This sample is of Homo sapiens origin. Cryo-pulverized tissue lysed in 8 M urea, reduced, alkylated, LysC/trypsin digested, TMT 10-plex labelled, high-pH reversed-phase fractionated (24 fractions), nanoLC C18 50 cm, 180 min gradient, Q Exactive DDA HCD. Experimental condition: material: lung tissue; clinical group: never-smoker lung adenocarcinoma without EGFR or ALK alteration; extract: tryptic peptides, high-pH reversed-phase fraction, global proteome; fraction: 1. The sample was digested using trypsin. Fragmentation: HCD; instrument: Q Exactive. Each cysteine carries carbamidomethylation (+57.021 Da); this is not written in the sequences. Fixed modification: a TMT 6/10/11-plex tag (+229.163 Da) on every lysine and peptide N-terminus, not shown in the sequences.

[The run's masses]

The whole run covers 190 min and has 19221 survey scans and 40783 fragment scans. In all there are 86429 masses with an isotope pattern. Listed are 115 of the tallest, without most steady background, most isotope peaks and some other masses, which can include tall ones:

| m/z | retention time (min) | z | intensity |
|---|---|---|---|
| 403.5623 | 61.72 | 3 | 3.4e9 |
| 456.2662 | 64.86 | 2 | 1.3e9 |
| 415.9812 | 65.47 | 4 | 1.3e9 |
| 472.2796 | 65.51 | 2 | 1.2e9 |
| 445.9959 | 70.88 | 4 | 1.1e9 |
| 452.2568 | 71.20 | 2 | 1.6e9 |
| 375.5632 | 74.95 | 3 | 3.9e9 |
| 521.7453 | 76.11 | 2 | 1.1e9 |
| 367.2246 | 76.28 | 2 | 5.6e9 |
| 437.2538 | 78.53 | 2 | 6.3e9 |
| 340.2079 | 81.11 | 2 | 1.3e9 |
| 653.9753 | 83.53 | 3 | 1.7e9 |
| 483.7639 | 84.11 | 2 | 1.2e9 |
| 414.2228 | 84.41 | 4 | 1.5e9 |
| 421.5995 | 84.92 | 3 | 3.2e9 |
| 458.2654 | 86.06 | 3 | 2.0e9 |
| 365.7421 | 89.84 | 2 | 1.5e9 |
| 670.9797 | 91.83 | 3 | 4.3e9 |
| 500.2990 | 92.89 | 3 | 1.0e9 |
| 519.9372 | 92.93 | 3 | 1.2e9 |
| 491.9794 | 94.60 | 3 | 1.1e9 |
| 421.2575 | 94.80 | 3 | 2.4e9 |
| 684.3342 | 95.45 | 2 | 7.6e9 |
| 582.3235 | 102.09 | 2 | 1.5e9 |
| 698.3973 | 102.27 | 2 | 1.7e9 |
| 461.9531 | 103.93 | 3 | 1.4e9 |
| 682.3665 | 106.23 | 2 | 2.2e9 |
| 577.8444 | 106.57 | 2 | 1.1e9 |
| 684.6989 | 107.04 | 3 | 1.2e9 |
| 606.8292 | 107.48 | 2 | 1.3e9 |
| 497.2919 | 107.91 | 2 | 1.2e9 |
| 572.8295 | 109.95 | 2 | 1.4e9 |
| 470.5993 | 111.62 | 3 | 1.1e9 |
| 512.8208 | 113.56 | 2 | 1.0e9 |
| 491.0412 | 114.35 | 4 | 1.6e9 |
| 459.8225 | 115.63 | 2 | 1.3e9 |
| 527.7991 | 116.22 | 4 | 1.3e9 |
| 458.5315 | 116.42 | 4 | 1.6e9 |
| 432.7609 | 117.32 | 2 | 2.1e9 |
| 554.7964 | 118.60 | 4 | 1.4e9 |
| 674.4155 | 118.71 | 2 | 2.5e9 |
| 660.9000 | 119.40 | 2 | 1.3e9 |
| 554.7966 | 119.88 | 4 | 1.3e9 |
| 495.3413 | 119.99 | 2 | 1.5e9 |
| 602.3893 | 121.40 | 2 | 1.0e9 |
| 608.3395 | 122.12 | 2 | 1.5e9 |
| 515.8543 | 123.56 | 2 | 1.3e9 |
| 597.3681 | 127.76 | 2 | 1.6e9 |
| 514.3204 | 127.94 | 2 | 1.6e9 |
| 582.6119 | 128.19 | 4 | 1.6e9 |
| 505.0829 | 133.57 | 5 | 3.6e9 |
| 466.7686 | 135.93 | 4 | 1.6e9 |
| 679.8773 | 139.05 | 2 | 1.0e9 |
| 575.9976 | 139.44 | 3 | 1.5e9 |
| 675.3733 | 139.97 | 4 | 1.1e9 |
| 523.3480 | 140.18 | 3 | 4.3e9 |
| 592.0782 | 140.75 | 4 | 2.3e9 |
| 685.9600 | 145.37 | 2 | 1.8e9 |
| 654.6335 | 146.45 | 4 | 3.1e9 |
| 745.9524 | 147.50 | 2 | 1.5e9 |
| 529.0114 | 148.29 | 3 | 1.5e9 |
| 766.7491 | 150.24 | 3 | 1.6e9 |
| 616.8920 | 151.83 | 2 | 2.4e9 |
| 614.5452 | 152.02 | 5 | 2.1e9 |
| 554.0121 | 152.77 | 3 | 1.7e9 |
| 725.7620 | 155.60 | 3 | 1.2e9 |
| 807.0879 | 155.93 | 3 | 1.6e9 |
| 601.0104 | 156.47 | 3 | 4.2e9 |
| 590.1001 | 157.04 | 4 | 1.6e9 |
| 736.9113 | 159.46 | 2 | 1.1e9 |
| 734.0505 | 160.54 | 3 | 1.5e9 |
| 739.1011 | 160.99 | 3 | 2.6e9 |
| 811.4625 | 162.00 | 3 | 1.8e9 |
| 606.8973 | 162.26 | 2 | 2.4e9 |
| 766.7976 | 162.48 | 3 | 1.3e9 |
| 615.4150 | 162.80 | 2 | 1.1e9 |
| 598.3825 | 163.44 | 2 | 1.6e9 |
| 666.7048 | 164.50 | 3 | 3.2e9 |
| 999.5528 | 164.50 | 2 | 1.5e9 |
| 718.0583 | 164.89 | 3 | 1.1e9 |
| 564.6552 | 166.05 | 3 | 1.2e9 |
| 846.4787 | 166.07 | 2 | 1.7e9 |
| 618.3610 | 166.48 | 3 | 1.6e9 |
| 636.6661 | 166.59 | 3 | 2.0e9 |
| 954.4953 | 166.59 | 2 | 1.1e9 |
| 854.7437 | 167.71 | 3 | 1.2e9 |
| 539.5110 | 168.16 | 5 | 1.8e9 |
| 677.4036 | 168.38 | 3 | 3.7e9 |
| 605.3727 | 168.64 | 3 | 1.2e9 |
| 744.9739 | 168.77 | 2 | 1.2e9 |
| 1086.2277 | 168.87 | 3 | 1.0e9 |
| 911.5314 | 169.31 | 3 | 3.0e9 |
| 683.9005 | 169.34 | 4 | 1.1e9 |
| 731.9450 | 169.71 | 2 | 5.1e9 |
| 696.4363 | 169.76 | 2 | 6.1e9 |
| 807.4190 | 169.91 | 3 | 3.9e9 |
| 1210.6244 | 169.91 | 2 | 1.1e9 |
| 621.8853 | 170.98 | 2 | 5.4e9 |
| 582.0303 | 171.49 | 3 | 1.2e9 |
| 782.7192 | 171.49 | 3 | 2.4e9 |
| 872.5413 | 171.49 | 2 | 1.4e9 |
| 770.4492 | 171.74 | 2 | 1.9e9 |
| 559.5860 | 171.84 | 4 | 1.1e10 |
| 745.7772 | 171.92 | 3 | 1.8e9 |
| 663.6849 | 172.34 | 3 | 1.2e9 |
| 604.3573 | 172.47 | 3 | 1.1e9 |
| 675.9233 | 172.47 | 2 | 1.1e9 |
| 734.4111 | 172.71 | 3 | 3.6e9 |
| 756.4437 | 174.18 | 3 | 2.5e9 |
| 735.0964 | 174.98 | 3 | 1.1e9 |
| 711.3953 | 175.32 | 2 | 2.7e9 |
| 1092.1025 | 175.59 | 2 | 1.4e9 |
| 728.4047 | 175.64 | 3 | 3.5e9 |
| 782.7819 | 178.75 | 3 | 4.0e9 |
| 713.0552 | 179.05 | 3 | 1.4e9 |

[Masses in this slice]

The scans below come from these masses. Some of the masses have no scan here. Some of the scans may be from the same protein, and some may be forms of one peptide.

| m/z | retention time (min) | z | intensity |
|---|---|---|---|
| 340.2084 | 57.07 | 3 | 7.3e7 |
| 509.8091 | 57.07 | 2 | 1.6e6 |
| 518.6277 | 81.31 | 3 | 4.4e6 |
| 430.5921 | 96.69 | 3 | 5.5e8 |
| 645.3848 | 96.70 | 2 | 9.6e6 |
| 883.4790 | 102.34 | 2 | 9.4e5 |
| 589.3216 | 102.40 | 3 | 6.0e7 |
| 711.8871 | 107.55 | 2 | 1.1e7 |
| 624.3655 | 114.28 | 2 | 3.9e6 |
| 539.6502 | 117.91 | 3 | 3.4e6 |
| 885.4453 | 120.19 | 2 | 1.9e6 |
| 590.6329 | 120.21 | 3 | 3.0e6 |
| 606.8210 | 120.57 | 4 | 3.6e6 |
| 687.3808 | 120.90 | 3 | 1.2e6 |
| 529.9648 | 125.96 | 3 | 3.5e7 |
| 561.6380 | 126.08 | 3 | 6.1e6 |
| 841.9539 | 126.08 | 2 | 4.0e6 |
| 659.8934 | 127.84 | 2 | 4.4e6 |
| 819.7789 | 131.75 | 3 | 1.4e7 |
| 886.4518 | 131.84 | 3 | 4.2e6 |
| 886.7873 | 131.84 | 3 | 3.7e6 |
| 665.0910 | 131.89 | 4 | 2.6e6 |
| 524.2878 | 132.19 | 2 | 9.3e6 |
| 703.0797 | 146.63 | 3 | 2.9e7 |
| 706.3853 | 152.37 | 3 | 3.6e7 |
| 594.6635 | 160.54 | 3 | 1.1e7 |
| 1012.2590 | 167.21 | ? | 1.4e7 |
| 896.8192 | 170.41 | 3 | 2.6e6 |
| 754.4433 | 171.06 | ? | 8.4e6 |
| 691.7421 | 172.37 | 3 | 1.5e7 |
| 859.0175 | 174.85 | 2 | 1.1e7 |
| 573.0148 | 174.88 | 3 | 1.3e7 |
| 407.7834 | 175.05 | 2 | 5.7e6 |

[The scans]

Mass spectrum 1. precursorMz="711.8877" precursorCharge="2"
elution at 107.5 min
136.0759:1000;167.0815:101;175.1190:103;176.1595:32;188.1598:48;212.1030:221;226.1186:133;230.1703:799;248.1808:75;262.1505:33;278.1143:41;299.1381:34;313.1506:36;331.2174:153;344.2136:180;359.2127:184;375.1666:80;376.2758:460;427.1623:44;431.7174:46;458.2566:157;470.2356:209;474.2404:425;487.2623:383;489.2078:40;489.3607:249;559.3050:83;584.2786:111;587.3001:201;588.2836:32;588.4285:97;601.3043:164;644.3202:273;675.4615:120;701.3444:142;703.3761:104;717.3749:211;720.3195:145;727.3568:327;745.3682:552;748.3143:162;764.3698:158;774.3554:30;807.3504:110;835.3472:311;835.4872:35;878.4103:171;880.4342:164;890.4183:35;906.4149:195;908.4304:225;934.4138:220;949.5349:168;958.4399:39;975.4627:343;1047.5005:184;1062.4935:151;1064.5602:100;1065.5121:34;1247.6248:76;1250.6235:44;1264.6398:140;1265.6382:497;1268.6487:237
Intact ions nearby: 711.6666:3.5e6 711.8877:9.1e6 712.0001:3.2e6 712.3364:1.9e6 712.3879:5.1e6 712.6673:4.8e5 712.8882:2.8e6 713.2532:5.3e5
Best candidate: EDNCSVLK
Match confidence: 0.99
Matched peaks:
intact tag	230.1703
a1	331.2174
b1	359.2127
y1	376.2758
b2	474.2404
y2	489.3607
b3	588.2836
y3	588.4285
y4	675.4615
p-NH3^2	703.3761
a4	720.3195
b4	748.3143
a5	807.3504
b5	835.3472
y5	835.4872
a6	906.4149
b6	934.4138
y6	949.5349
b7	1047.5005
y7	1064.5602

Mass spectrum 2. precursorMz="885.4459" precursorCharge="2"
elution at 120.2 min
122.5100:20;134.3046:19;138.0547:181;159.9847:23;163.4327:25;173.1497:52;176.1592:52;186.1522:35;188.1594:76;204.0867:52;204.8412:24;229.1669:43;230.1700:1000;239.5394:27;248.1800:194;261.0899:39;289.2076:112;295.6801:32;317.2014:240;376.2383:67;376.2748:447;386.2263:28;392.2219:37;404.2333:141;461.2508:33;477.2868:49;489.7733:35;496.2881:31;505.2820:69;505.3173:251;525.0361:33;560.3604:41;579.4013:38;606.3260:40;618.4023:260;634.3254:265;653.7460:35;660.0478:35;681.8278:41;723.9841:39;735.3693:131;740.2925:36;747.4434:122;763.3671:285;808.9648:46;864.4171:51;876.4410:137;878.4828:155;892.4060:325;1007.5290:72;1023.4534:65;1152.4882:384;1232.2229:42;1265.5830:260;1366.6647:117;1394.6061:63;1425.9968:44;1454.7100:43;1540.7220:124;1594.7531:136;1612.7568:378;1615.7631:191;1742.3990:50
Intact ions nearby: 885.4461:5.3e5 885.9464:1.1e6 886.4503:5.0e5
Best candidate: SSTEEEMEIEK
Match confidence: 0.99
Matched peaks:
intact tag	230.1700
EM internal	261.0899
a1	289.2076
b1	317.2014
a2	376.2383
y1	376.2748
b2-H2O	386.2263
b2	404.2333
a3	477.2868
b3	505.2820
y2	505.3173
a4	606.3260
y3	618.4023
b4	634.3254
a5	735.3693
y4	747.4434
b5	763.3671
a6	864.4171
p-H2O^2	876.4410
y5	878.4828
b6	892.4060
y6	1007.5290
b7	1023.4534
b8	1152.4882
b9	1265.5830
y9	1366.6647
b10	1394.6061

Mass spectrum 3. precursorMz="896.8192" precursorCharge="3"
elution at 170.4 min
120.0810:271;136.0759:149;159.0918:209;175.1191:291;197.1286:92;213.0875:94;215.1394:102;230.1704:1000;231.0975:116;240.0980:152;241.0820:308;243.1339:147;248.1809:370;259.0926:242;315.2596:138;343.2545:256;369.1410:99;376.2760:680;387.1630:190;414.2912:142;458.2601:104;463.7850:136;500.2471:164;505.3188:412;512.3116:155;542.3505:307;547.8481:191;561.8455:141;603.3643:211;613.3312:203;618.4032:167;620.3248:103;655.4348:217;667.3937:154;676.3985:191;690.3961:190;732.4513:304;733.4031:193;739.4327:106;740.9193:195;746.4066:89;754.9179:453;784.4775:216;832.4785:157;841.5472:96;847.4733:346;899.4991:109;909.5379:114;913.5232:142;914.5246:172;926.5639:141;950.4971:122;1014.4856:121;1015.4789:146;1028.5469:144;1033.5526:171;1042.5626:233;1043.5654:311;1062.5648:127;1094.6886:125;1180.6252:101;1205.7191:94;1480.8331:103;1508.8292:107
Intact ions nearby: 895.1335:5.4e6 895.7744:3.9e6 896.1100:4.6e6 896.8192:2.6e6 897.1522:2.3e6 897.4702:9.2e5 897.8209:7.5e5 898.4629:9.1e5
Best candidate: LREQLGPVT[Formyl]QEFWDNLEK
Match confidence: 0.65
Matched peaks:
immonium F	120.0810
immonium W	159.0918
intact tag	230.1704
a1	315.2596
b1	343.2545
y1	376.2760
b6^2	463.7850
y2	505.3188
b7^2	512.3116
b8^2	561.8455
y3	618.4032
b10^2	690.3961
y4	732.4513
b4-NH3	739.4327
b11-NH3^2	746.4066
b11^2	754.9179
y5	847.4733
b6-NH3	909.5379
b6	926.5639
y6	1033.5526
y7	1180.6252
a11	1480.8331
b11	1508.8292

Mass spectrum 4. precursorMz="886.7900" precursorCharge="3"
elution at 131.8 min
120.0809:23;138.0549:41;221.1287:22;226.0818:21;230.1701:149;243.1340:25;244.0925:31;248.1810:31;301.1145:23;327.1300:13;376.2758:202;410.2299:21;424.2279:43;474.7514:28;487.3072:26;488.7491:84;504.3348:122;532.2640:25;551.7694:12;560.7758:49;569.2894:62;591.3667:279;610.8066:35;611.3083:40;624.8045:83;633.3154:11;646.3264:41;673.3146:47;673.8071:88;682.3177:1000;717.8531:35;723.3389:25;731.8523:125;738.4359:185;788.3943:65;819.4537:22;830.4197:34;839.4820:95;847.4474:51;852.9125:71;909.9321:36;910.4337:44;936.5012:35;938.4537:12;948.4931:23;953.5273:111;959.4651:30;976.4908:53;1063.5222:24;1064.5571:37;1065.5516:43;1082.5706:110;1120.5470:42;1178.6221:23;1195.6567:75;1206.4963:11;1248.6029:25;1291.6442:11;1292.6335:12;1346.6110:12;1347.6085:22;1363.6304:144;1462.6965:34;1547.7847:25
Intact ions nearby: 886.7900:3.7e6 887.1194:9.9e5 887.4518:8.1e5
Best candidate: RSSSAEESGQDVLENTFSQK via the M+1 peak
Match confidence: 0.99
Matched peaks:
immonium F	120.0809
intact tag	230.1701
LE internal	243.1340
QD internal	244.0925
GQD internal	301.1145
y1	376.2758
b6^2	424.2279
y2-NH3	487.3072
b7^2	488.7491
y2	504.3348
b8^2	532.2640
b9-H2O^2	551.7694
b9^2	560.7758
y3	591.3667
b10^2	624.8045
b11-H2O^2	673.3146
b11-NH3^2	673.8071
b11^2	682.3177
b12-NH3^2	723.3389
b12^2	731.8523
y4	738.4359
b13^2	788.3943
a6	819.4537
b6-NH3	830.4197
y5	839.4820
b6	847.4474
b14^2	852.9125
b15^2	909.9321
b15^2 13C	910.4337
y6-NH3	936.5012
a7	948.4931
y6	953.5273
b7-NH3	959.4651
b7	976.4908
b8	1063.5222
y7-H2O	1064.5571
y7-NH3	1065.5516
y7	1082.5706
b9	1120.5470
y8-NH3	1178.6221
y8	1195.6567
b10	1248.6029
b11-NH3	1346.6110
b11-NH3 13C	1347.6085
b11	1363.6304
b12	1462.6965

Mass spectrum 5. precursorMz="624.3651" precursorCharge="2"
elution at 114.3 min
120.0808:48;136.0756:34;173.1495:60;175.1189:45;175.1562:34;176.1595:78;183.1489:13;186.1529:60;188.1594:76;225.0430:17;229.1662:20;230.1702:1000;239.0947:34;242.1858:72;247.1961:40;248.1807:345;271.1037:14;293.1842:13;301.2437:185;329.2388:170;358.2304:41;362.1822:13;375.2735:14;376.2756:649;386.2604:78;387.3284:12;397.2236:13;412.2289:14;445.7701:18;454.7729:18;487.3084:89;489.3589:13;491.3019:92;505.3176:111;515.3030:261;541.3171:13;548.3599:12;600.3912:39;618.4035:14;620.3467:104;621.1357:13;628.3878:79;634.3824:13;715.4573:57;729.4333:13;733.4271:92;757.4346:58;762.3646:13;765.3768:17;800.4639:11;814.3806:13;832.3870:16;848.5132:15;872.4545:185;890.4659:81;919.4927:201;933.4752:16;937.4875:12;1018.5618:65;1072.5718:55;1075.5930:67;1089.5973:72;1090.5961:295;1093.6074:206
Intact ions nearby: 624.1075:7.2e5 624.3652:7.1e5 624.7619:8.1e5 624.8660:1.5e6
Best candidate: VGEIEDK
Match confidence: 0.99
Matched peaks:
intact tag	230.1702
a1	301.2437
b1	329.2388
y1	376.2756
b2	386.2604
a3	487.3084
y2	491.3019
b3	515.3030
a4	600.3912
y3	620.3467
b4	628.3878
a5	729.4333
y4	733.4271
b5	757.4346
b6	872.4545
y6	919.4927

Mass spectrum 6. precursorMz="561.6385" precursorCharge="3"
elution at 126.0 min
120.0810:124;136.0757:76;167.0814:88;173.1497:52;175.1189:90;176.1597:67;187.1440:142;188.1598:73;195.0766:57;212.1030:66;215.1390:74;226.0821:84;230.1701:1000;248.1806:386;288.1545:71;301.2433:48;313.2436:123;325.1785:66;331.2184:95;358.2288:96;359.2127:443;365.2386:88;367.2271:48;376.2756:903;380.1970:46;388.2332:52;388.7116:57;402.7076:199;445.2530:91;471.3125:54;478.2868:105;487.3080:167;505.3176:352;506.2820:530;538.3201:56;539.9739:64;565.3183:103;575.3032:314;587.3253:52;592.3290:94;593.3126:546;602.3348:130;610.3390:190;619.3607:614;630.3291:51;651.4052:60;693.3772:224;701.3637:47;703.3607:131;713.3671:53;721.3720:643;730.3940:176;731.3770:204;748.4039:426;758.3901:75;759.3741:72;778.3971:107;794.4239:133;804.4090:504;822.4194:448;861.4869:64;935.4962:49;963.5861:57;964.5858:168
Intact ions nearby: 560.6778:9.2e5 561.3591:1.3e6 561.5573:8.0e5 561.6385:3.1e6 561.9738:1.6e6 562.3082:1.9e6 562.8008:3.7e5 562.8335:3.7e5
Best candidate: EFSQTLENEK
Match confidence: 0.99
Matched peaks:
immonium F	120.0810
TL-CO internal	187.1440
TL internal	215.1390
intact tag	230.1701
a1	331.2184
b1	359.2127
y1	376.2756
a2	478.2868
y2-H2O	487.3080
y2	505.3176
b2	506.2820
a3	565.3183
b3-H2O	575.3032
b3	593.3126
y3-NH3	602.3348
y3	619.3607
a4	693.3772
b4-H2O	703.3607
b4	721.3720
y4-H2O	730.3940
y4-NH3	731.3770
y4	748.4039
a5	794.4239
b5-H2O	804.4090
b5	822.4194
y5	861.4869
b6	935.4962

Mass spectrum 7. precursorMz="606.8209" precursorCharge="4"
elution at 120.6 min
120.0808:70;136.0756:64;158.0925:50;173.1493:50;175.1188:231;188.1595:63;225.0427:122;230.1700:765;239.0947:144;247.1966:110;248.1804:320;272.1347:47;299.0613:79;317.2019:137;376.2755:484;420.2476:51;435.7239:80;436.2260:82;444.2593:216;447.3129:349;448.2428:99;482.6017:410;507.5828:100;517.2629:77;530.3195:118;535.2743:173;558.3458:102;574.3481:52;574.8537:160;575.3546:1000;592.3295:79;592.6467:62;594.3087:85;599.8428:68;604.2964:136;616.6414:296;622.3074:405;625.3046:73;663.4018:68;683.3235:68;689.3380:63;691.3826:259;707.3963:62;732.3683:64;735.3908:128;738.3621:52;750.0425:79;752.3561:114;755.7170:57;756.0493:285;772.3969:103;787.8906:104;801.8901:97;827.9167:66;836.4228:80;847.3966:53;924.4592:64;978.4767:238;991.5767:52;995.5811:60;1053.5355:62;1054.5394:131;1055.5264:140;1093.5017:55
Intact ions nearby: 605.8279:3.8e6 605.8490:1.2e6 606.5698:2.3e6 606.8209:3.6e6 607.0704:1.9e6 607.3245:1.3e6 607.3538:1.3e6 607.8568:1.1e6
Best candidate: SMSSLQDDRDRVIDEAK via the M+1 peak
Match confidence: 0.99
Matched peaks:
intact tag	230.1700
DR internal	272.1347
b1	317.2019
y1	376.2755
a2	420.2476
y9^3	444.2593
y2	447.3129
b2	448.2428
y10^3	482.6017
b11^3	507.5828
b3-H2O	517.2629
y7^2	530.3195
b3	535.2743
y3-H2O	558.3458
a4	594.3087
b4-H2O	604.2964
b14^3	616.6414
b4	622.3074
b9^2	625.3046
y4	691.3826
a5	707.3963
b5	735.3908
b11-NH3^2	752.3561
y11-NH3^2	772.3969
b12-NH3^2	801.8901
y12-NH3^2	836.4228
b14^2	924.4592
b7	978.4767
b8	1093.5017

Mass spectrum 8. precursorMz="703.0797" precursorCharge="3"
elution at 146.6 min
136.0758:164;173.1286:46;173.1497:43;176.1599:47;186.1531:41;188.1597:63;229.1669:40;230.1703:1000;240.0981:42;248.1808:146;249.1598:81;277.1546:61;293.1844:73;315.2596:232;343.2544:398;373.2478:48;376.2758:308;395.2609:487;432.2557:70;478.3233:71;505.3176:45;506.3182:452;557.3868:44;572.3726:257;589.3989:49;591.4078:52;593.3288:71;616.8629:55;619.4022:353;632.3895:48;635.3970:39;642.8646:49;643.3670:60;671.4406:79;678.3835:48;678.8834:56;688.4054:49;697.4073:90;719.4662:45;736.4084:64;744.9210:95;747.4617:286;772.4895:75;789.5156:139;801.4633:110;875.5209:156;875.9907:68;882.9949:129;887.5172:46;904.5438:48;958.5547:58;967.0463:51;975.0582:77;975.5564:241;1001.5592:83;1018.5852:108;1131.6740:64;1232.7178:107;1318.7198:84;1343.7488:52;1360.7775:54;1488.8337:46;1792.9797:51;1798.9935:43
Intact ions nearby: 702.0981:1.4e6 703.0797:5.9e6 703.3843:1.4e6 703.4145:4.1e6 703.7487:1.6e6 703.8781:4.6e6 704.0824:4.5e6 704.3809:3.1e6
Best candidate: LYLQQTLNDTVGRK
Match confidence: 0.99
Matched peaks:
immonium Y	136.0758
intact tag	230.1703
YL-CO internal	249.1598
YL internal	277.1546
a1	315.2596
b1	343.2544
y1	376.2758
y5^2	395.2609
a2	478.3233
b2	506.3182
y3-NH3	572.3726
y3	589.3989
a3	591.4078
y9^2	616.8629
b3	619.4022
y4-NH3	671.4406
p-NH3^3	697.4073
a4	719.4662
y11-NH3^2	736.4084
y11^2	744.9210
b4	747.4617
y5-NH3	772.4895
y5	789.5156
y12^2	801.4633
b5	875.5209
y13^2	882.9949
y6-NH3	887.5172
y6	904.5438
b6-H2O	958.5547
y7-NH3	1001.5592
y7	1018.5852
y8	1131.6740
y9	1232.7178
b9	1318.7198
y10-NH3	1343.7488
y10	1360.7775
y11	1488.8337

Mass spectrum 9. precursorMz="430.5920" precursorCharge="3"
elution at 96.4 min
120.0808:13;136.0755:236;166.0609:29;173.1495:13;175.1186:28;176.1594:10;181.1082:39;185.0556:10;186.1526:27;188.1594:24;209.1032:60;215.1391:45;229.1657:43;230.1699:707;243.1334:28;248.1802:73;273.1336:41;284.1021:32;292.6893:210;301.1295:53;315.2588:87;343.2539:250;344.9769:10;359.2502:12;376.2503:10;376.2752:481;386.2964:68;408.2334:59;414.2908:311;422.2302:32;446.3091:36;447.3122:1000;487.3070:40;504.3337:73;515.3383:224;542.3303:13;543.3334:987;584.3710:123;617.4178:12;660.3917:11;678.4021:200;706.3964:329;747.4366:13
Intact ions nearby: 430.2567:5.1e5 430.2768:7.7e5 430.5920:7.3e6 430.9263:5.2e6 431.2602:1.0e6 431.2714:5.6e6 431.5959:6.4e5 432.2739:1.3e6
Best candidate: LAEYHAK
Match confidence: 0.99
Matched peaks:
immonium Y	136.0755
HA-CO internal	181.1082
HA internal	209.1032
intact tag	230.1699
YH-CO internal	273.1336
y3^2	292.6893
YH internal	301.1295
a1	315.2588
b1	343.2539
y1-NH3	359.2502
y1	376.2752
a2	386.2964
b2	414.2908
b5^2	422.2302
y2	447.3122
a3	515.3383
b3	543.3334
y3	584.3710
a4	678.4021
b4	706.3964
y4	747.4366

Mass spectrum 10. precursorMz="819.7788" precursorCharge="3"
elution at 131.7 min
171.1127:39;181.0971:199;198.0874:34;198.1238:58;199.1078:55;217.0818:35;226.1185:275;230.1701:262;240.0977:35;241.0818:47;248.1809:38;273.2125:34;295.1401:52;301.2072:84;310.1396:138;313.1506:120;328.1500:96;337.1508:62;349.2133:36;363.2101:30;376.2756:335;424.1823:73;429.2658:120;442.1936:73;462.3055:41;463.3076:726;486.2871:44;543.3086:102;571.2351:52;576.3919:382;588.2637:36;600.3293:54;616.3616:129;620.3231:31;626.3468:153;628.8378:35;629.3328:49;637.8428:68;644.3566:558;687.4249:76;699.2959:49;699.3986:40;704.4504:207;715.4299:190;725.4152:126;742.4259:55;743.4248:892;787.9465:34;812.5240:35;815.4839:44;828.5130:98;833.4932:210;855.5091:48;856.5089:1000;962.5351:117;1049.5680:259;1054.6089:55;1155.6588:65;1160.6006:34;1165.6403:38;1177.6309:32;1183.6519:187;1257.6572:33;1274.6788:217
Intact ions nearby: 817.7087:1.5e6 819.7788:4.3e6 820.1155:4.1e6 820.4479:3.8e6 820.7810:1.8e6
Best candidate: AQGGTVLPTEPQSEEQLSK
Match confidence: 0.99
Matched peaks:
PT-CO internal	171.1127
PT-H2O internal	181.0971
PQ-CO internal	198.1238
PT internal	199.1078
SE internal	217.0818
PQ internal	226.1185
intact tag	230.1701
a1	273.2125
PQS-H2O internal	295.1401
b1	301.2072
PTE-H2O internal	310.1396
PQS internal	313.1506
PTE internal	328.1500
y1	376.2756
b2	429.2658
EPQS internal	442.1936
y2	463.3076
b3	486.2871
b4	543.3086
PQSEE internal	571.2351
y3	576.3919
a5	616.3616
b5-H2O	626.3468
y9-H2O^2	628.8378
y9-NH3^2	629.3328
y9^2	637.8428
b5	644.3566
y4-NH3	687.4249
PQSEEQ internal	699.2959
y4	704.4504
a6	715.4299
b6-H2O	725.4152
b6	743.4248
y5-H2O	815.4839
a7	828.5130
y5	833.4932
b7	856.5089
y6	962.5351
y7	1049.5680
b9	1054.6089
a10	1155.6588
y8-NH3	1160.6006
b10-H2O	1165.6403
y8	1177.6309
b10	1183.6519
y9-NH3	1257.6572
y9	1274.6788

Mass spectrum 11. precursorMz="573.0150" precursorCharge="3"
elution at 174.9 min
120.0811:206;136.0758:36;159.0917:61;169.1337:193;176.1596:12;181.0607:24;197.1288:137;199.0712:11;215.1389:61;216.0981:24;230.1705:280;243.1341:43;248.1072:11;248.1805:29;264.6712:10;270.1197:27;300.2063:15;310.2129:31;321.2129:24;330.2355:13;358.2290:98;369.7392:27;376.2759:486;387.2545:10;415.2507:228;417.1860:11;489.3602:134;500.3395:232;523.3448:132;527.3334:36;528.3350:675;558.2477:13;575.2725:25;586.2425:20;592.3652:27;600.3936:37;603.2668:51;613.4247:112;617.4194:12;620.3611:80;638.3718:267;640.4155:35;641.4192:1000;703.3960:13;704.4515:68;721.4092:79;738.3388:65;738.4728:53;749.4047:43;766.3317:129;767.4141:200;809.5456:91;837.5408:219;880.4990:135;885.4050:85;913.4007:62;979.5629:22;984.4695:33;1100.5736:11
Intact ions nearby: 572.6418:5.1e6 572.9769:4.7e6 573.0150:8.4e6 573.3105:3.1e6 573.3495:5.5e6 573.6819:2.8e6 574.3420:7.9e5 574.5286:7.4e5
Best candidate: QGLLPVLES[Formyl]FK
Match confidence: 0.90
Matched peaks:
immonium F	120.0811
PV-CO internal	169.1337
PV internal	197.1288
LE-CO internal	215.1389
intact tag	230.1705
LE internal	243.1341
LPV internal	310.2129
a1	330.2355
b1	358.2290
y1	376.2759
a2	387.2545
b2	415.2507
a3	500.3395
y2	523.3448
b3	528.3350
a4	613.4247
y3-H2O	620.3611
y3	638.3718
b4	641.4192
b5	738.4728
y4-H2O	749.4047
y4	767.4141
a6	809.5456
b6	837.5408
y5	880.4990
y6	979.5629

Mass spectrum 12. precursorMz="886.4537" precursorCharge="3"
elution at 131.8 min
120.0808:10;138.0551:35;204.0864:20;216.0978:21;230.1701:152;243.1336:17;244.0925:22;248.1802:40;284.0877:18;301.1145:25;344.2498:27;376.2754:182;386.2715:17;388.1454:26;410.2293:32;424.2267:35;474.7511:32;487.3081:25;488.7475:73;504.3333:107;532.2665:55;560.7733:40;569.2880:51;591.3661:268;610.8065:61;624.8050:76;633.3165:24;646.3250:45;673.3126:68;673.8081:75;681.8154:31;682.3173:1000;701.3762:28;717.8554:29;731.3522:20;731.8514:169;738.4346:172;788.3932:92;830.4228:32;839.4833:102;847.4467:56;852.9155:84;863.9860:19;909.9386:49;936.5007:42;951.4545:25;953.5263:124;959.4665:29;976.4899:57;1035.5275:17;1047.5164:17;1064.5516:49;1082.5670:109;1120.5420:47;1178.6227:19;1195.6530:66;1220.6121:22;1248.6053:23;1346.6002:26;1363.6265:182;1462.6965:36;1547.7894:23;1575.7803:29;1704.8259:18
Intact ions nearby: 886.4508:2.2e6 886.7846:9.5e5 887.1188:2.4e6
Best candidate: RSSSAEESGQDVLENTFSQK
Match confidence: 0.99
Matched peaks:
immonium F	120.0808
NT internal	216.0978
intact tag	230.1701
LE internal	243.1336
QD internal	244.0925
GQD internal	301.1145
y1	376.2754
b1	386.2715
SGQD internal	388.1454
b6^2	424.2267
y2-NH3	487.3081
b7^2	488.7475
y2	504.3333
b8^2	532.2665
b9^2	560.7733
y3	591.3661
b10^2	624.8050
b11-H2O^2	673.3126
b11-NH3^2	673.8081
b11^2	682.3173
b5-NH3	701.3762
b12^2	731.8514
y4	738.4346
b13^2	788.3932
b6-NH3	830.4228
y5	839.4833
b6	847.4467
b14^2	852.9155
b15^2	909.9386
y6-NH3	936.5007
b16-H2O^2	951.4545
y6	953.5263
b7-NH3	959.4665
b7	976.4899
y7-H2O	1064.5516
y7	1082.5670
b9	1120.5420
y8-NH3	1178.6227
y8	1195.6530
a10	1220.6121
b10	1248.6053
b11-NH3	1346.6002
b11	1363.6265
b12	1462.6965
a13	1547.7894
b13	1575.7803
b14	1704.8259

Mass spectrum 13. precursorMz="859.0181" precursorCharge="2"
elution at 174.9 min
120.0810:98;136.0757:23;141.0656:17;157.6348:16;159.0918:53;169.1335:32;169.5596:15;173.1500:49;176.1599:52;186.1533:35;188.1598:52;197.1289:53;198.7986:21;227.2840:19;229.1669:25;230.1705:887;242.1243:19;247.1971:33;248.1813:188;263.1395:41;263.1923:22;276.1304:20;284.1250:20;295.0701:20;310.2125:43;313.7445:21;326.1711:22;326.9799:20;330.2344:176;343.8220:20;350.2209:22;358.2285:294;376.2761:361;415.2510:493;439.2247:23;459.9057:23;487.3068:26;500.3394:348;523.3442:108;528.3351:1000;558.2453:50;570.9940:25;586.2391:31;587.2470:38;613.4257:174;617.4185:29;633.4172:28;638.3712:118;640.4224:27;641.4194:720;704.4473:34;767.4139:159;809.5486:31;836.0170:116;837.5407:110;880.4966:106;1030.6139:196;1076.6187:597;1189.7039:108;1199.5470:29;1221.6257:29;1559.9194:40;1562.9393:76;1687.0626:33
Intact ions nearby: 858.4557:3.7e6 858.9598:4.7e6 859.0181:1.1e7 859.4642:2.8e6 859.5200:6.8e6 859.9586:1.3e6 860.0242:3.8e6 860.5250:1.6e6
Same neutral mass as scan 11, at another charge and at about the same time. The peaks in common include that scan's b3, b4, b6, y1, y2, y3, y4 and y5.
Best candidate: QGLLPVLES[Formyl]FK
Match confidence: 0.90
Matched peaks:
immonium F	120.0810
PV-CO internal	169.1335
PV internal	197.1289
intact tag	230.1705
LPV internal	310.2125
a1	330.2344
b1	358.2285
y1	376.2761
b2	415.2510
a3	500.3394
y2	523.3442
b3	528.3351
a4	613.4257
y3	638.3712
b4	641.4194
y4	767.4139
a6	809.5486
b6	837.5407
y5	880.4966
y7	1076.6187
y8	1189.7039

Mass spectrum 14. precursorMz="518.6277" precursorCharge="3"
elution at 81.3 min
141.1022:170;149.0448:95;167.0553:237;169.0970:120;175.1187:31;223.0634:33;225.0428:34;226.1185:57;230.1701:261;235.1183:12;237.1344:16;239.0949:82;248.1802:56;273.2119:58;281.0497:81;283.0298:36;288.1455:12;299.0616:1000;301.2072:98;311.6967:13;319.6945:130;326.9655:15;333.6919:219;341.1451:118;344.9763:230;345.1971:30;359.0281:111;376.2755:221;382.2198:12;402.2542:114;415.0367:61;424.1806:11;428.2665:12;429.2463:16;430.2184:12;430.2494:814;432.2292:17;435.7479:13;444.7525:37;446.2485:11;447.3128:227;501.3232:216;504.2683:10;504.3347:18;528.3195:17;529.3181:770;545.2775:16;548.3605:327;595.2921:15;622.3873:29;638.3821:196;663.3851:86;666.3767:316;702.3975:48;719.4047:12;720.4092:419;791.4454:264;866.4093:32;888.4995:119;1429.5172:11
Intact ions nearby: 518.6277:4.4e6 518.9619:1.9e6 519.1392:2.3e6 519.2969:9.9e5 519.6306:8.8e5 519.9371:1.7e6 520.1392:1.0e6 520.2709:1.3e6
Best candidate: AEVHPAGDTAK
Match confidence: 0.99
Matched peaks:
PA-CO internal	141.1022
PA internal	169.0970
PAG internal	226.1185
intact tag	230.1701
HP internal	235.1183
VH internal	237.1344
a1	273.2119
b1	301.2072
b4^2	333.6919
PAGD internal	341.1451
y1	376.2755
b5^2	382.2198
a2	402.2542
b2	430.2494
y7-H2O^2	435.7479
y7^2	444.7525
b7^2	446.2485
y2	447.3128
a3	501.3232
b3	529.3181
b9-H2O^2	545.2775
y3	548.3605
a4	638.3821
y4	663.3851
b4	666.3767
y5-H2O	702.3975
y5	720.4092
y6	791.4454
y7	888.4995

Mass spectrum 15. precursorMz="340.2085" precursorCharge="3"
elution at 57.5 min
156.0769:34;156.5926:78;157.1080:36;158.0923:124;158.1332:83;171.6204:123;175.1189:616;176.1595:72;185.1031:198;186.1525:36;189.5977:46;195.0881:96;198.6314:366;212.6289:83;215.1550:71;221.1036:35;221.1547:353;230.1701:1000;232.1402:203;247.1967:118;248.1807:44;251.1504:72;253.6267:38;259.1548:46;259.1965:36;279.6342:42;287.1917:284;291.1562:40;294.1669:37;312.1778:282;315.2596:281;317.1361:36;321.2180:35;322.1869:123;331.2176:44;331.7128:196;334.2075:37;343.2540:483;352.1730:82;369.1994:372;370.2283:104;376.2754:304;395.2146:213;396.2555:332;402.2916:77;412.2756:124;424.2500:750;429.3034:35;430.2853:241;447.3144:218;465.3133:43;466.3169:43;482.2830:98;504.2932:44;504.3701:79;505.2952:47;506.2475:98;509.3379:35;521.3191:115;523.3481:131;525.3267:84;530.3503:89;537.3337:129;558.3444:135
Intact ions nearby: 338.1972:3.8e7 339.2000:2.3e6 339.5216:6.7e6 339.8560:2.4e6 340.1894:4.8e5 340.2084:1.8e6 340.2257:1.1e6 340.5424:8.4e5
Best candidate: GHLIHGR
Match confidence: 0.95
Matched peaks:
y1-H2O	157.1080
y1-NH3	158.0923
y1	175.1189
y3^2	185.1031
b2^2	212.6289
intact tag	230.1701
y2	232.1402
a1	259.1965
b1	287.1917
p-H2O^3	334.2075
y3-NH3	352.1730
y3	369.1994
a2	396.2555
b2	424.2500
y4	482.2830
a3	509.3379
b3	537.3337

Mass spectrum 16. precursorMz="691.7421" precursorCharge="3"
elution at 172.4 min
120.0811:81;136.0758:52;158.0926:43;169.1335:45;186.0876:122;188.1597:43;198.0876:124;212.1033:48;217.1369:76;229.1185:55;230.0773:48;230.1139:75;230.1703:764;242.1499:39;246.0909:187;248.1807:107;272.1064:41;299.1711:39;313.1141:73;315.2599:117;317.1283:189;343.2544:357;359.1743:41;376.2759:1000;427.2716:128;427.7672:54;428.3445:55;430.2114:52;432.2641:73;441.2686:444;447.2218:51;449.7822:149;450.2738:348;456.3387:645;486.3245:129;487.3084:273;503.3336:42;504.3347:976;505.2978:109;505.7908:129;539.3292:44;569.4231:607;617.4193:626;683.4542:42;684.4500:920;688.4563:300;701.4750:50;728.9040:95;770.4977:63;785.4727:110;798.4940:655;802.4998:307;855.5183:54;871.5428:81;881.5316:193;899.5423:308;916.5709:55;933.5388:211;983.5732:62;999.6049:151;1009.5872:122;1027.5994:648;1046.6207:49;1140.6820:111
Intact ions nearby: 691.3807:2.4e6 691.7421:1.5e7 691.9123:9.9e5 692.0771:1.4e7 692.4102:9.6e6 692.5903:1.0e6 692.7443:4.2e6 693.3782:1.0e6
Best candidate: LLLDNTQIMNALQK
Match confidence: 0.99
Matched peaks:
NA-CO internal	158.0926
NA internal	186.0876
TQ-H2O internal	212.1033
LD internal	229.1185
DN internal	230.0773
TQ internal	230.1139
intact tag	230.1703
QI internal	242.1499
MN internal	246.0909
NAL internal	299.1711
a1	315.2599
MNA internal	317.1283
b1	343.2544
IMN internal	359.1743
y1	376.2759
a2	428.3445
IMNA internal	430.2114
b2	456.3387
y2-H2O	486.3245
y2-NH3	487.3084
y2	504.3347
b3	569.4231
y3	617.4193
b4	684.4500
y4	688.4563
a5	770.4977
y5-NH3	785.4727
b5	798.4940
y5	802.4998
a6	871.5428
b6-H2O	881.5316
b6	899.5423
y6	933.5388
a7	999.6049
b7-H2O	1009.5872
b7	1027.5994
y7	1046.6207
b8	1140.6820

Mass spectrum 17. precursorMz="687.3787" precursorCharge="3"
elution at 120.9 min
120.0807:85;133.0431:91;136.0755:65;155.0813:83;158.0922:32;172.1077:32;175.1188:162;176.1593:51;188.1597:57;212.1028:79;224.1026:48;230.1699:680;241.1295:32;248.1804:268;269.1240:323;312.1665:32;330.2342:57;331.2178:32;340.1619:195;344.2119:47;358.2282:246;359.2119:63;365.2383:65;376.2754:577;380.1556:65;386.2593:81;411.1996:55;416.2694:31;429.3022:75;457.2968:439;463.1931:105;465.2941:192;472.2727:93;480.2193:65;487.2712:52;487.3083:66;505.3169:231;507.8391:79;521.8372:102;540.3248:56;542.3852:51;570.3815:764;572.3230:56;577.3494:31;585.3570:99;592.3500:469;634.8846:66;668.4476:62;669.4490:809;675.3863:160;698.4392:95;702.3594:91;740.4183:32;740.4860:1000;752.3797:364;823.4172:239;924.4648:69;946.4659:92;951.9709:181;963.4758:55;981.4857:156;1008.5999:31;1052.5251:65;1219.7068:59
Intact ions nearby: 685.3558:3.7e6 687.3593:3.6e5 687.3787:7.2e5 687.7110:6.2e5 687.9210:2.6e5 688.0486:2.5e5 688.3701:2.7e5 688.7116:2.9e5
Best candidate: QVLVAPGNAGTACSEK
Match confidence: 0.99
Matched peaks:
immonium C(cam)	133.0431
PG internal	155.0813
intact tag	230.1699
PGN internal	269.1240
a1	330.2342
APGN internal	340.1619
b1	358.2282
y1	376.2754
a2	429.3022
b2	457.2968
y2-H2O	487.3083
y2	505.3169
a3	542.3852
b3	570.3815
y3	592.3500
b4	669.4490
b5	740.4860
y4	752.3797
y5	823.4172
y6	924.4648
y7-H2O	963.4758
y7	981.4857
b8	1008.5999
y8	1052.5251
b11-H2O	1219.7068

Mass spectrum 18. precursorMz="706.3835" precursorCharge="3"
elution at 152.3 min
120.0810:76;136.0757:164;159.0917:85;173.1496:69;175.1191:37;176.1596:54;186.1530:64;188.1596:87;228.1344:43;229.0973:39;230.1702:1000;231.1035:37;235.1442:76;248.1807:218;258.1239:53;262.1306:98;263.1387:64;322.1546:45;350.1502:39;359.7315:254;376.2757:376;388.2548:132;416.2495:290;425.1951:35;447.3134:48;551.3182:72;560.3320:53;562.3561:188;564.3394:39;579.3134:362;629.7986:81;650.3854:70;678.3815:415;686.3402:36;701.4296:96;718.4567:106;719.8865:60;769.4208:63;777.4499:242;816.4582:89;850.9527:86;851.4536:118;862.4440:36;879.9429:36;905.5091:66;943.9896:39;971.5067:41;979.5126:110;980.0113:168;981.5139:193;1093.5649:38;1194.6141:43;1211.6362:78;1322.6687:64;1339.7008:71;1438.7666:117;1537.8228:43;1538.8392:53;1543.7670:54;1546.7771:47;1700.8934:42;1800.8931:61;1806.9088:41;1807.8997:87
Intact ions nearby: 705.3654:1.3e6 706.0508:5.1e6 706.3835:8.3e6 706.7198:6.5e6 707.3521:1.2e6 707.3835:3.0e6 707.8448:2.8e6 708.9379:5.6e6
Best candidate: WYVVQTNYDRWK via the M+1 peak
Match confidence: 0.99
Matched peaks:
immonium Y	136.0757
immonium W	159.0917
VQ internal	228.1344
intact tag	230.1702
YV-CO internal	235.1442
YV internal	263.1387
y3^2	359.7315
y1	376.2757
a1	388.2548
b1	416.2495
a2	551.3182
y2	562.3561
b2	579.3134
a3	650.3854
b3	678.3815
y3-NH3	701.4296
y3	718.4567
y9^2	719.8865
y10^2	769.4208
b4	777.4499
y4-NH3	816.4582
y11^2	850.9527
y11^2 13C	851.4536
b5	905.5091
y5-NH3	979.5126
y6-NH3	1093.5649
y7-NH3	1194.6141
y7	1211.6362
y8-NH3	1322.6687
y8	1339.7008
y9	1438.7666
y10	1537.8228
y10 13C	1538.8392
y11	1700.8934

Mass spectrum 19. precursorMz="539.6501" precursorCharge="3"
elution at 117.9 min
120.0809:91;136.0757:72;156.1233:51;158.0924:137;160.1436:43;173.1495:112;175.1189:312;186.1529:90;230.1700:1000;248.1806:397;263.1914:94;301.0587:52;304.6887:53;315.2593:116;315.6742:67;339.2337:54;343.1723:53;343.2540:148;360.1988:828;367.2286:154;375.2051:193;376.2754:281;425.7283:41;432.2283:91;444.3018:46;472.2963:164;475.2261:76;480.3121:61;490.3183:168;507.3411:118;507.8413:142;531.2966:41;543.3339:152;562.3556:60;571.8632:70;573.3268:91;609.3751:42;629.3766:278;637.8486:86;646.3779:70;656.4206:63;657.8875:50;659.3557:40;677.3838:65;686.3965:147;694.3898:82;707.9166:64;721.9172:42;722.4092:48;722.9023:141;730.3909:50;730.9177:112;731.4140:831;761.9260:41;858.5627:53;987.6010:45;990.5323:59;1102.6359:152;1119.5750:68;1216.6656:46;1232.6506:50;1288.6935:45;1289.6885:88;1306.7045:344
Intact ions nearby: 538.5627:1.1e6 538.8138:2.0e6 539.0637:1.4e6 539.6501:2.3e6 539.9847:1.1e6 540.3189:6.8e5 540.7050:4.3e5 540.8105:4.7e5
Best candidate: LEALKEN[Deamidated]GGAR
Match confidence: 0.99
Matched peaks:
y1-NH3	158.0924
y1	175.1189
intact tag	230.1700
a1	315.2593
y4-NH3	343.1723
b1	343.2540
y4	360.1988
a2	444.3018
b2	472.2963
y5	475.2261
b5^2	507.3411
b5^2 13C	507.8413
b3	543.3339
b6^2	571.8632
y9^2	573.3268
b7^2	629.3766
y10^2	637.8486
b4	656.4206
b8^2	657.8875
KEN[Deamidated]G internal	659.3557
b9^2	686.3965
b10^2	721.9172

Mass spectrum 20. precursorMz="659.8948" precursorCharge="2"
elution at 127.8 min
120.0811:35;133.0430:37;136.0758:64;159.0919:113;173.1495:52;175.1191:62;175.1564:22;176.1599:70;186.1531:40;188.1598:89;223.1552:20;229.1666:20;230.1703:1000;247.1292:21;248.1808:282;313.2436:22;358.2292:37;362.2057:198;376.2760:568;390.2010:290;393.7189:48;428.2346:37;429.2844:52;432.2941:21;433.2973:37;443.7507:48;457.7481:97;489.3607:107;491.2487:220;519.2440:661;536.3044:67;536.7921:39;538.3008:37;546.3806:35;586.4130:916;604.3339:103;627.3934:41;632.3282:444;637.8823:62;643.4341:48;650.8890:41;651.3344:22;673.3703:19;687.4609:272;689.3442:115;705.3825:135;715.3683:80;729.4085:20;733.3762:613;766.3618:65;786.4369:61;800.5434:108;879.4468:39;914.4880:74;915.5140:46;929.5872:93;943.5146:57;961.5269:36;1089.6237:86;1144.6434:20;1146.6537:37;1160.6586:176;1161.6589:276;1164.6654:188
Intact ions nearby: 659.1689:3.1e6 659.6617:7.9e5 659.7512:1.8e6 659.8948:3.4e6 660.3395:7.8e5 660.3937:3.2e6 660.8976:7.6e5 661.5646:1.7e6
Best candidate: CELTPLK
Match confidence: 0.99
Matched peaks:
immonium C(cam)	133.0430
intact tag	230.1703
a1	362.2057
y1	376.2760
b1	390.2010
y2	489.3607
a2	491.2487
b2	519.2440
y3	586.4130
a3	604.3339
b3	632.3282
p-H2O^2	650.8890
y4	687.4609
a4	705.3825
b4-H2O	715.3683
b4	733.3762
y5	800.5434
a6	915.5140
y6	929.5872
b6	943.5146

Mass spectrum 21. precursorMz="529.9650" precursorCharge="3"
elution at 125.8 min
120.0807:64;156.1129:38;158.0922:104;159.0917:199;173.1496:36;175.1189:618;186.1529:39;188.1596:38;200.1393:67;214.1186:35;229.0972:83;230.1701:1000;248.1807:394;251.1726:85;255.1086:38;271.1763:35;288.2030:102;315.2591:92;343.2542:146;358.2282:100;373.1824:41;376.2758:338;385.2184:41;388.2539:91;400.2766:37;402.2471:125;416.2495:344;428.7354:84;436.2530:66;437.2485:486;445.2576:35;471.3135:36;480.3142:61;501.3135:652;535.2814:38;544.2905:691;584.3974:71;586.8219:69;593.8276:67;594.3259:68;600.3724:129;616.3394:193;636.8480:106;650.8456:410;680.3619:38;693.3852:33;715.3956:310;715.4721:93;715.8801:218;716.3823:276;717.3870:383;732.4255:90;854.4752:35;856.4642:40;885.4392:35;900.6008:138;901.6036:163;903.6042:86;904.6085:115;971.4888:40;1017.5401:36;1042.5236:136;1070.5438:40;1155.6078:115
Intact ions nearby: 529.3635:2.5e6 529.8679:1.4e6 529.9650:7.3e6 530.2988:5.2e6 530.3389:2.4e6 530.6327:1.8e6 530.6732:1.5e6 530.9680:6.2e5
Best candidate: WIADRTDVNIR
Match confidence: 0.99
Matched peaks:
y1-NH3	158.0922
immonium W	159.0917
y1	175.1189
VN internal	214.1186
intact tag	230.1701
y2-NH3	271.1763
y2	288.2030
DRT internal	373.1824
y3-NH3	385.2184
a1	388.2539
y3	402.2471
b1	416.2495
y7-NH3^2	428.7354
b5^2	436.2530
y7^2	437.2485
y4	501.3135
b7-H2O^2	535.2814
b7^2	544.2905
y10^2	586.8219
b8^2	593.8276
b8^2 13C	594.3259
b3	600.3724
y5	616.3394
b9^2	650.8456
b4	715.3956
y6	717.3870
b5-NH3	854.4752
y7-NH3	856.4642
y8-NH3	971.4888
y9-NH3	1042.5236
b7-NH3	1070.5438
y10-NH3	1155.6078

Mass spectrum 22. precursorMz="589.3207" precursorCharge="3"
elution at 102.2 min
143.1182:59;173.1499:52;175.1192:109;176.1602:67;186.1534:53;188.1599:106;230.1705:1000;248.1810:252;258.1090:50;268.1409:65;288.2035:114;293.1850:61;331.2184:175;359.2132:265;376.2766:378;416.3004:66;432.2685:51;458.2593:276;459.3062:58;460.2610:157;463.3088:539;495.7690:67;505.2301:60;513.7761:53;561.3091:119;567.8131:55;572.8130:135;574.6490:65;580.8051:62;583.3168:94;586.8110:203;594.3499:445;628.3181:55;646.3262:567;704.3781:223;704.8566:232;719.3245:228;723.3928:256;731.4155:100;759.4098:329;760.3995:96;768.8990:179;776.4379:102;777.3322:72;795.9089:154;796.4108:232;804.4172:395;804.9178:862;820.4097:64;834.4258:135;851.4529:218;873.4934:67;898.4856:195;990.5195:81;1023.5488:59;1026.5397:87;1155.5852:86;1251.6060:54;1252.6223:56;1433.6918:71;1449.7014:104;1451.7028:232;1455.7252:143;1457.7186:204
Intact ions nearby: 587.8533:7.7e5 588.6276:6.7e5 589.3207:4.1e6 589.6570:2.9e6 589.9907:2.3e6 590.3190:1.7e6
Best candidate: ETEGLRQEMSK
Match confidence: 0.99
Matched peaks:
intact tag	230.1705
QE internal	258.1090
a1	331.2184
b1	359.2132
y1	376.2766
a2	432.2685
b6^2	458.2593
b2	460.2610
y2	463.3088
y6-NH3^2	495.7690
b7-NH3^2	513.7761
a3	561.3091
p-H2O^3	583.3168
b8^2	586.8110
y3	594.3499
b4-H2O	628.3181
b4	646.3262
y10^2	704.3781
y4	723.3928
a5	731.4155
b5	759.4098
y5-NH3	834.4258
y5	851.4529
b6-NH3	898.4856
y6-NH3	990.5195
b7-NH3	1026.5397
b8-NH3	1155.5852

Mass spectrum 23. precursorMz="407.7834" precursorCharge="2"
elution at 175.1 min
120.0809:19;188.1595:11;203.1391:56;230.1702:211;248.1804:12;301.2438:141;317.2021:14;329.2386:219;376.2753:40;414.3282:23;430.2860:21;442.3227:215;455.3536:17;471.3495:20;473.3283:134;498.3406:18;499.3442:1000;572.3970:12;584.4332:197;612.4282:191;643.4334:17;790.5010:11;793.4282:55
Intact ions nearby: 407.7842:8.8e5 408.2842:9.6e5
Best candidate: no peptide assigned

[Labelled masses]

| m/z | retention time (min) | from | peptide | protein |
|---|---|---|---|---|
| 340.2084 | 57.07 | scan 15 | GHLIHGR | ASAH1 |
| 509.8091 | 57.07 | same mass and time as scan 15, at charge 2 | GHLIHGR | ASAH1 |
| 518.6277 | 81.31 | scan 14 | AEVHPAGDTAK | GOLGB1 |
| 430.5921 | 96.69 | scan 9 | LAEYHAK | APOA1 |
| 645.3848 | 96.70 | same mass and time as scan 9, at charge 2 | LAEYHAK | APOA1 |
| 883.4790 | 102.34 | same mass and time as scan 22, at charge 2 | ETEGLRQEMSK | APOA1 |
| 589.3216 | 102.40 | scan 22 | ETEGLRQEMSK | APOA1 |
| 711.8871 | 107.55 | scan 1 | EDNCSVLK | GOLGB1 |
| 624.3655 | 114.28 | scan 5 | VGEIEDK | GOLGB1 |
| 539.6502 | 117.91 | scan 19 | LEALKEN[Deamidated]GGAR | APOA1 |
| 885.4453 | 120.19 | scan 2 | SSTEEEMEIEK | GOLGB1 |
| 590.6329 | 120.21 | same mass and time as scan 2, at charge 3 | SSTEEEMEIEK | GOLGB1 |
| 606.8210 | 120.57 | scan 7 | SMSSLQDDRDRVIDEAK via the M+1 peak | GOLGB1 |
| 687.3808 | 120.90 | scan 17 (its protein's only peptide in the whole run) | QVLVAPGNAGTACSEK | GART (rests on one peptide) |
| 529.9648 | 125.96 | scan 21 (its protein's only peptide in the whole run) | WIADRTDVNIR | MAGT1 (rests on one peptide) |
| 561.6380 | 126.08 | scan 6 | EFSQTLENEK | GOLGB1 |
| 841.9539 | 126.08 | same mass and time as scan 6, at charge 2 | EFSQTLENEK | GOLGB1 |
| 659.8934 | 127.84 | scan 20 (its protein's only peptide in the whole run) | CELTPLK | WDR26 (rests on one peptide) |
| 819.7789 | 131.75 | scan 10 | AQGGTVLPTEPQSEEQLSK | GOLGB1 |
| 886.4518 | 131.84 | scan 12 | RSSSAEESGQDVLENTFSQK | GOLGB1 |
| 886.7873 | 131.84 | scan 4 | RSSSAEESGQDVLENTFSQK via the M+1 peak | GOLGB1 |
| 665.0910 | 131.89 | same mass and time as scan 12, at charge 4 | RSSSAEESGQDVLENTFSQK | GOLGB1 |
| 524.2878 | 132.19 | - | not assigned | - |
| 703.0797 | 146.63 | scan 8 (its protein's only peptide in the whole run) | LYLQQTLNDTVGRK | HIF1AN (rests on one peptide) |
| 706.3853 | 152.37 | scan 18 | WYVVQTNYDRWK via the M+1 peak | ASAH1 |
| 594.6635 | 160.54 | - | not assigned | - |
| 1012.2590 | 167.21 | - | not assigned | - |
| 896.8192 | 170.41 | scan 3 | LREQLGPVT[Formyl]QEFWDNLEK (uncertain) | APOA1, if the peptide is right |
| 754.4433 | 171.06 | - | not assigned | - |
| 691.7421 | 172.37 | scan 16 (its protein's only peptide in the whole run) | LLLDNTQIMNALQK | ORC4 (rests on one peptide) |
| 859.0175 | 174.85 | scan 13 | QGLLPVLES[Formyl]FK | APOA1 |
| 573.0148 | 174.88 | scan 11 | QGLLPVLES[Formyl]FK | APOA1 |
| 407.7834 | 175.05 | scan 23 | not assigned | - |

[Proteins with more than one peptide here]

- Scans 1, 2, 4, 5, 6, 7, 10, 12 and 14: 8 peptides of Golgin subfamily B member 1 (GOLGB1, Q14789). These scans cover residues 116-134, 138-148, 536-555, 1701-1711, 1861-1870, 2193-2209, 2230-2237 and 2673-2679 of its 3259 residues.
- Scans 9, 11, 13, 19 and 22: 4 peptides of Apolipoprotein A-I (APOA1, P02647). These scans cover residues 102-112, 202-219 and 240-250 of its 267 residues. Scan 3 may belong here too.
- Scans 15 and 18: 2 peptides of Acid ceramidase (ASAH1, Q13510). These scans cover residues 153-159 and 314-325 of its 395 residues.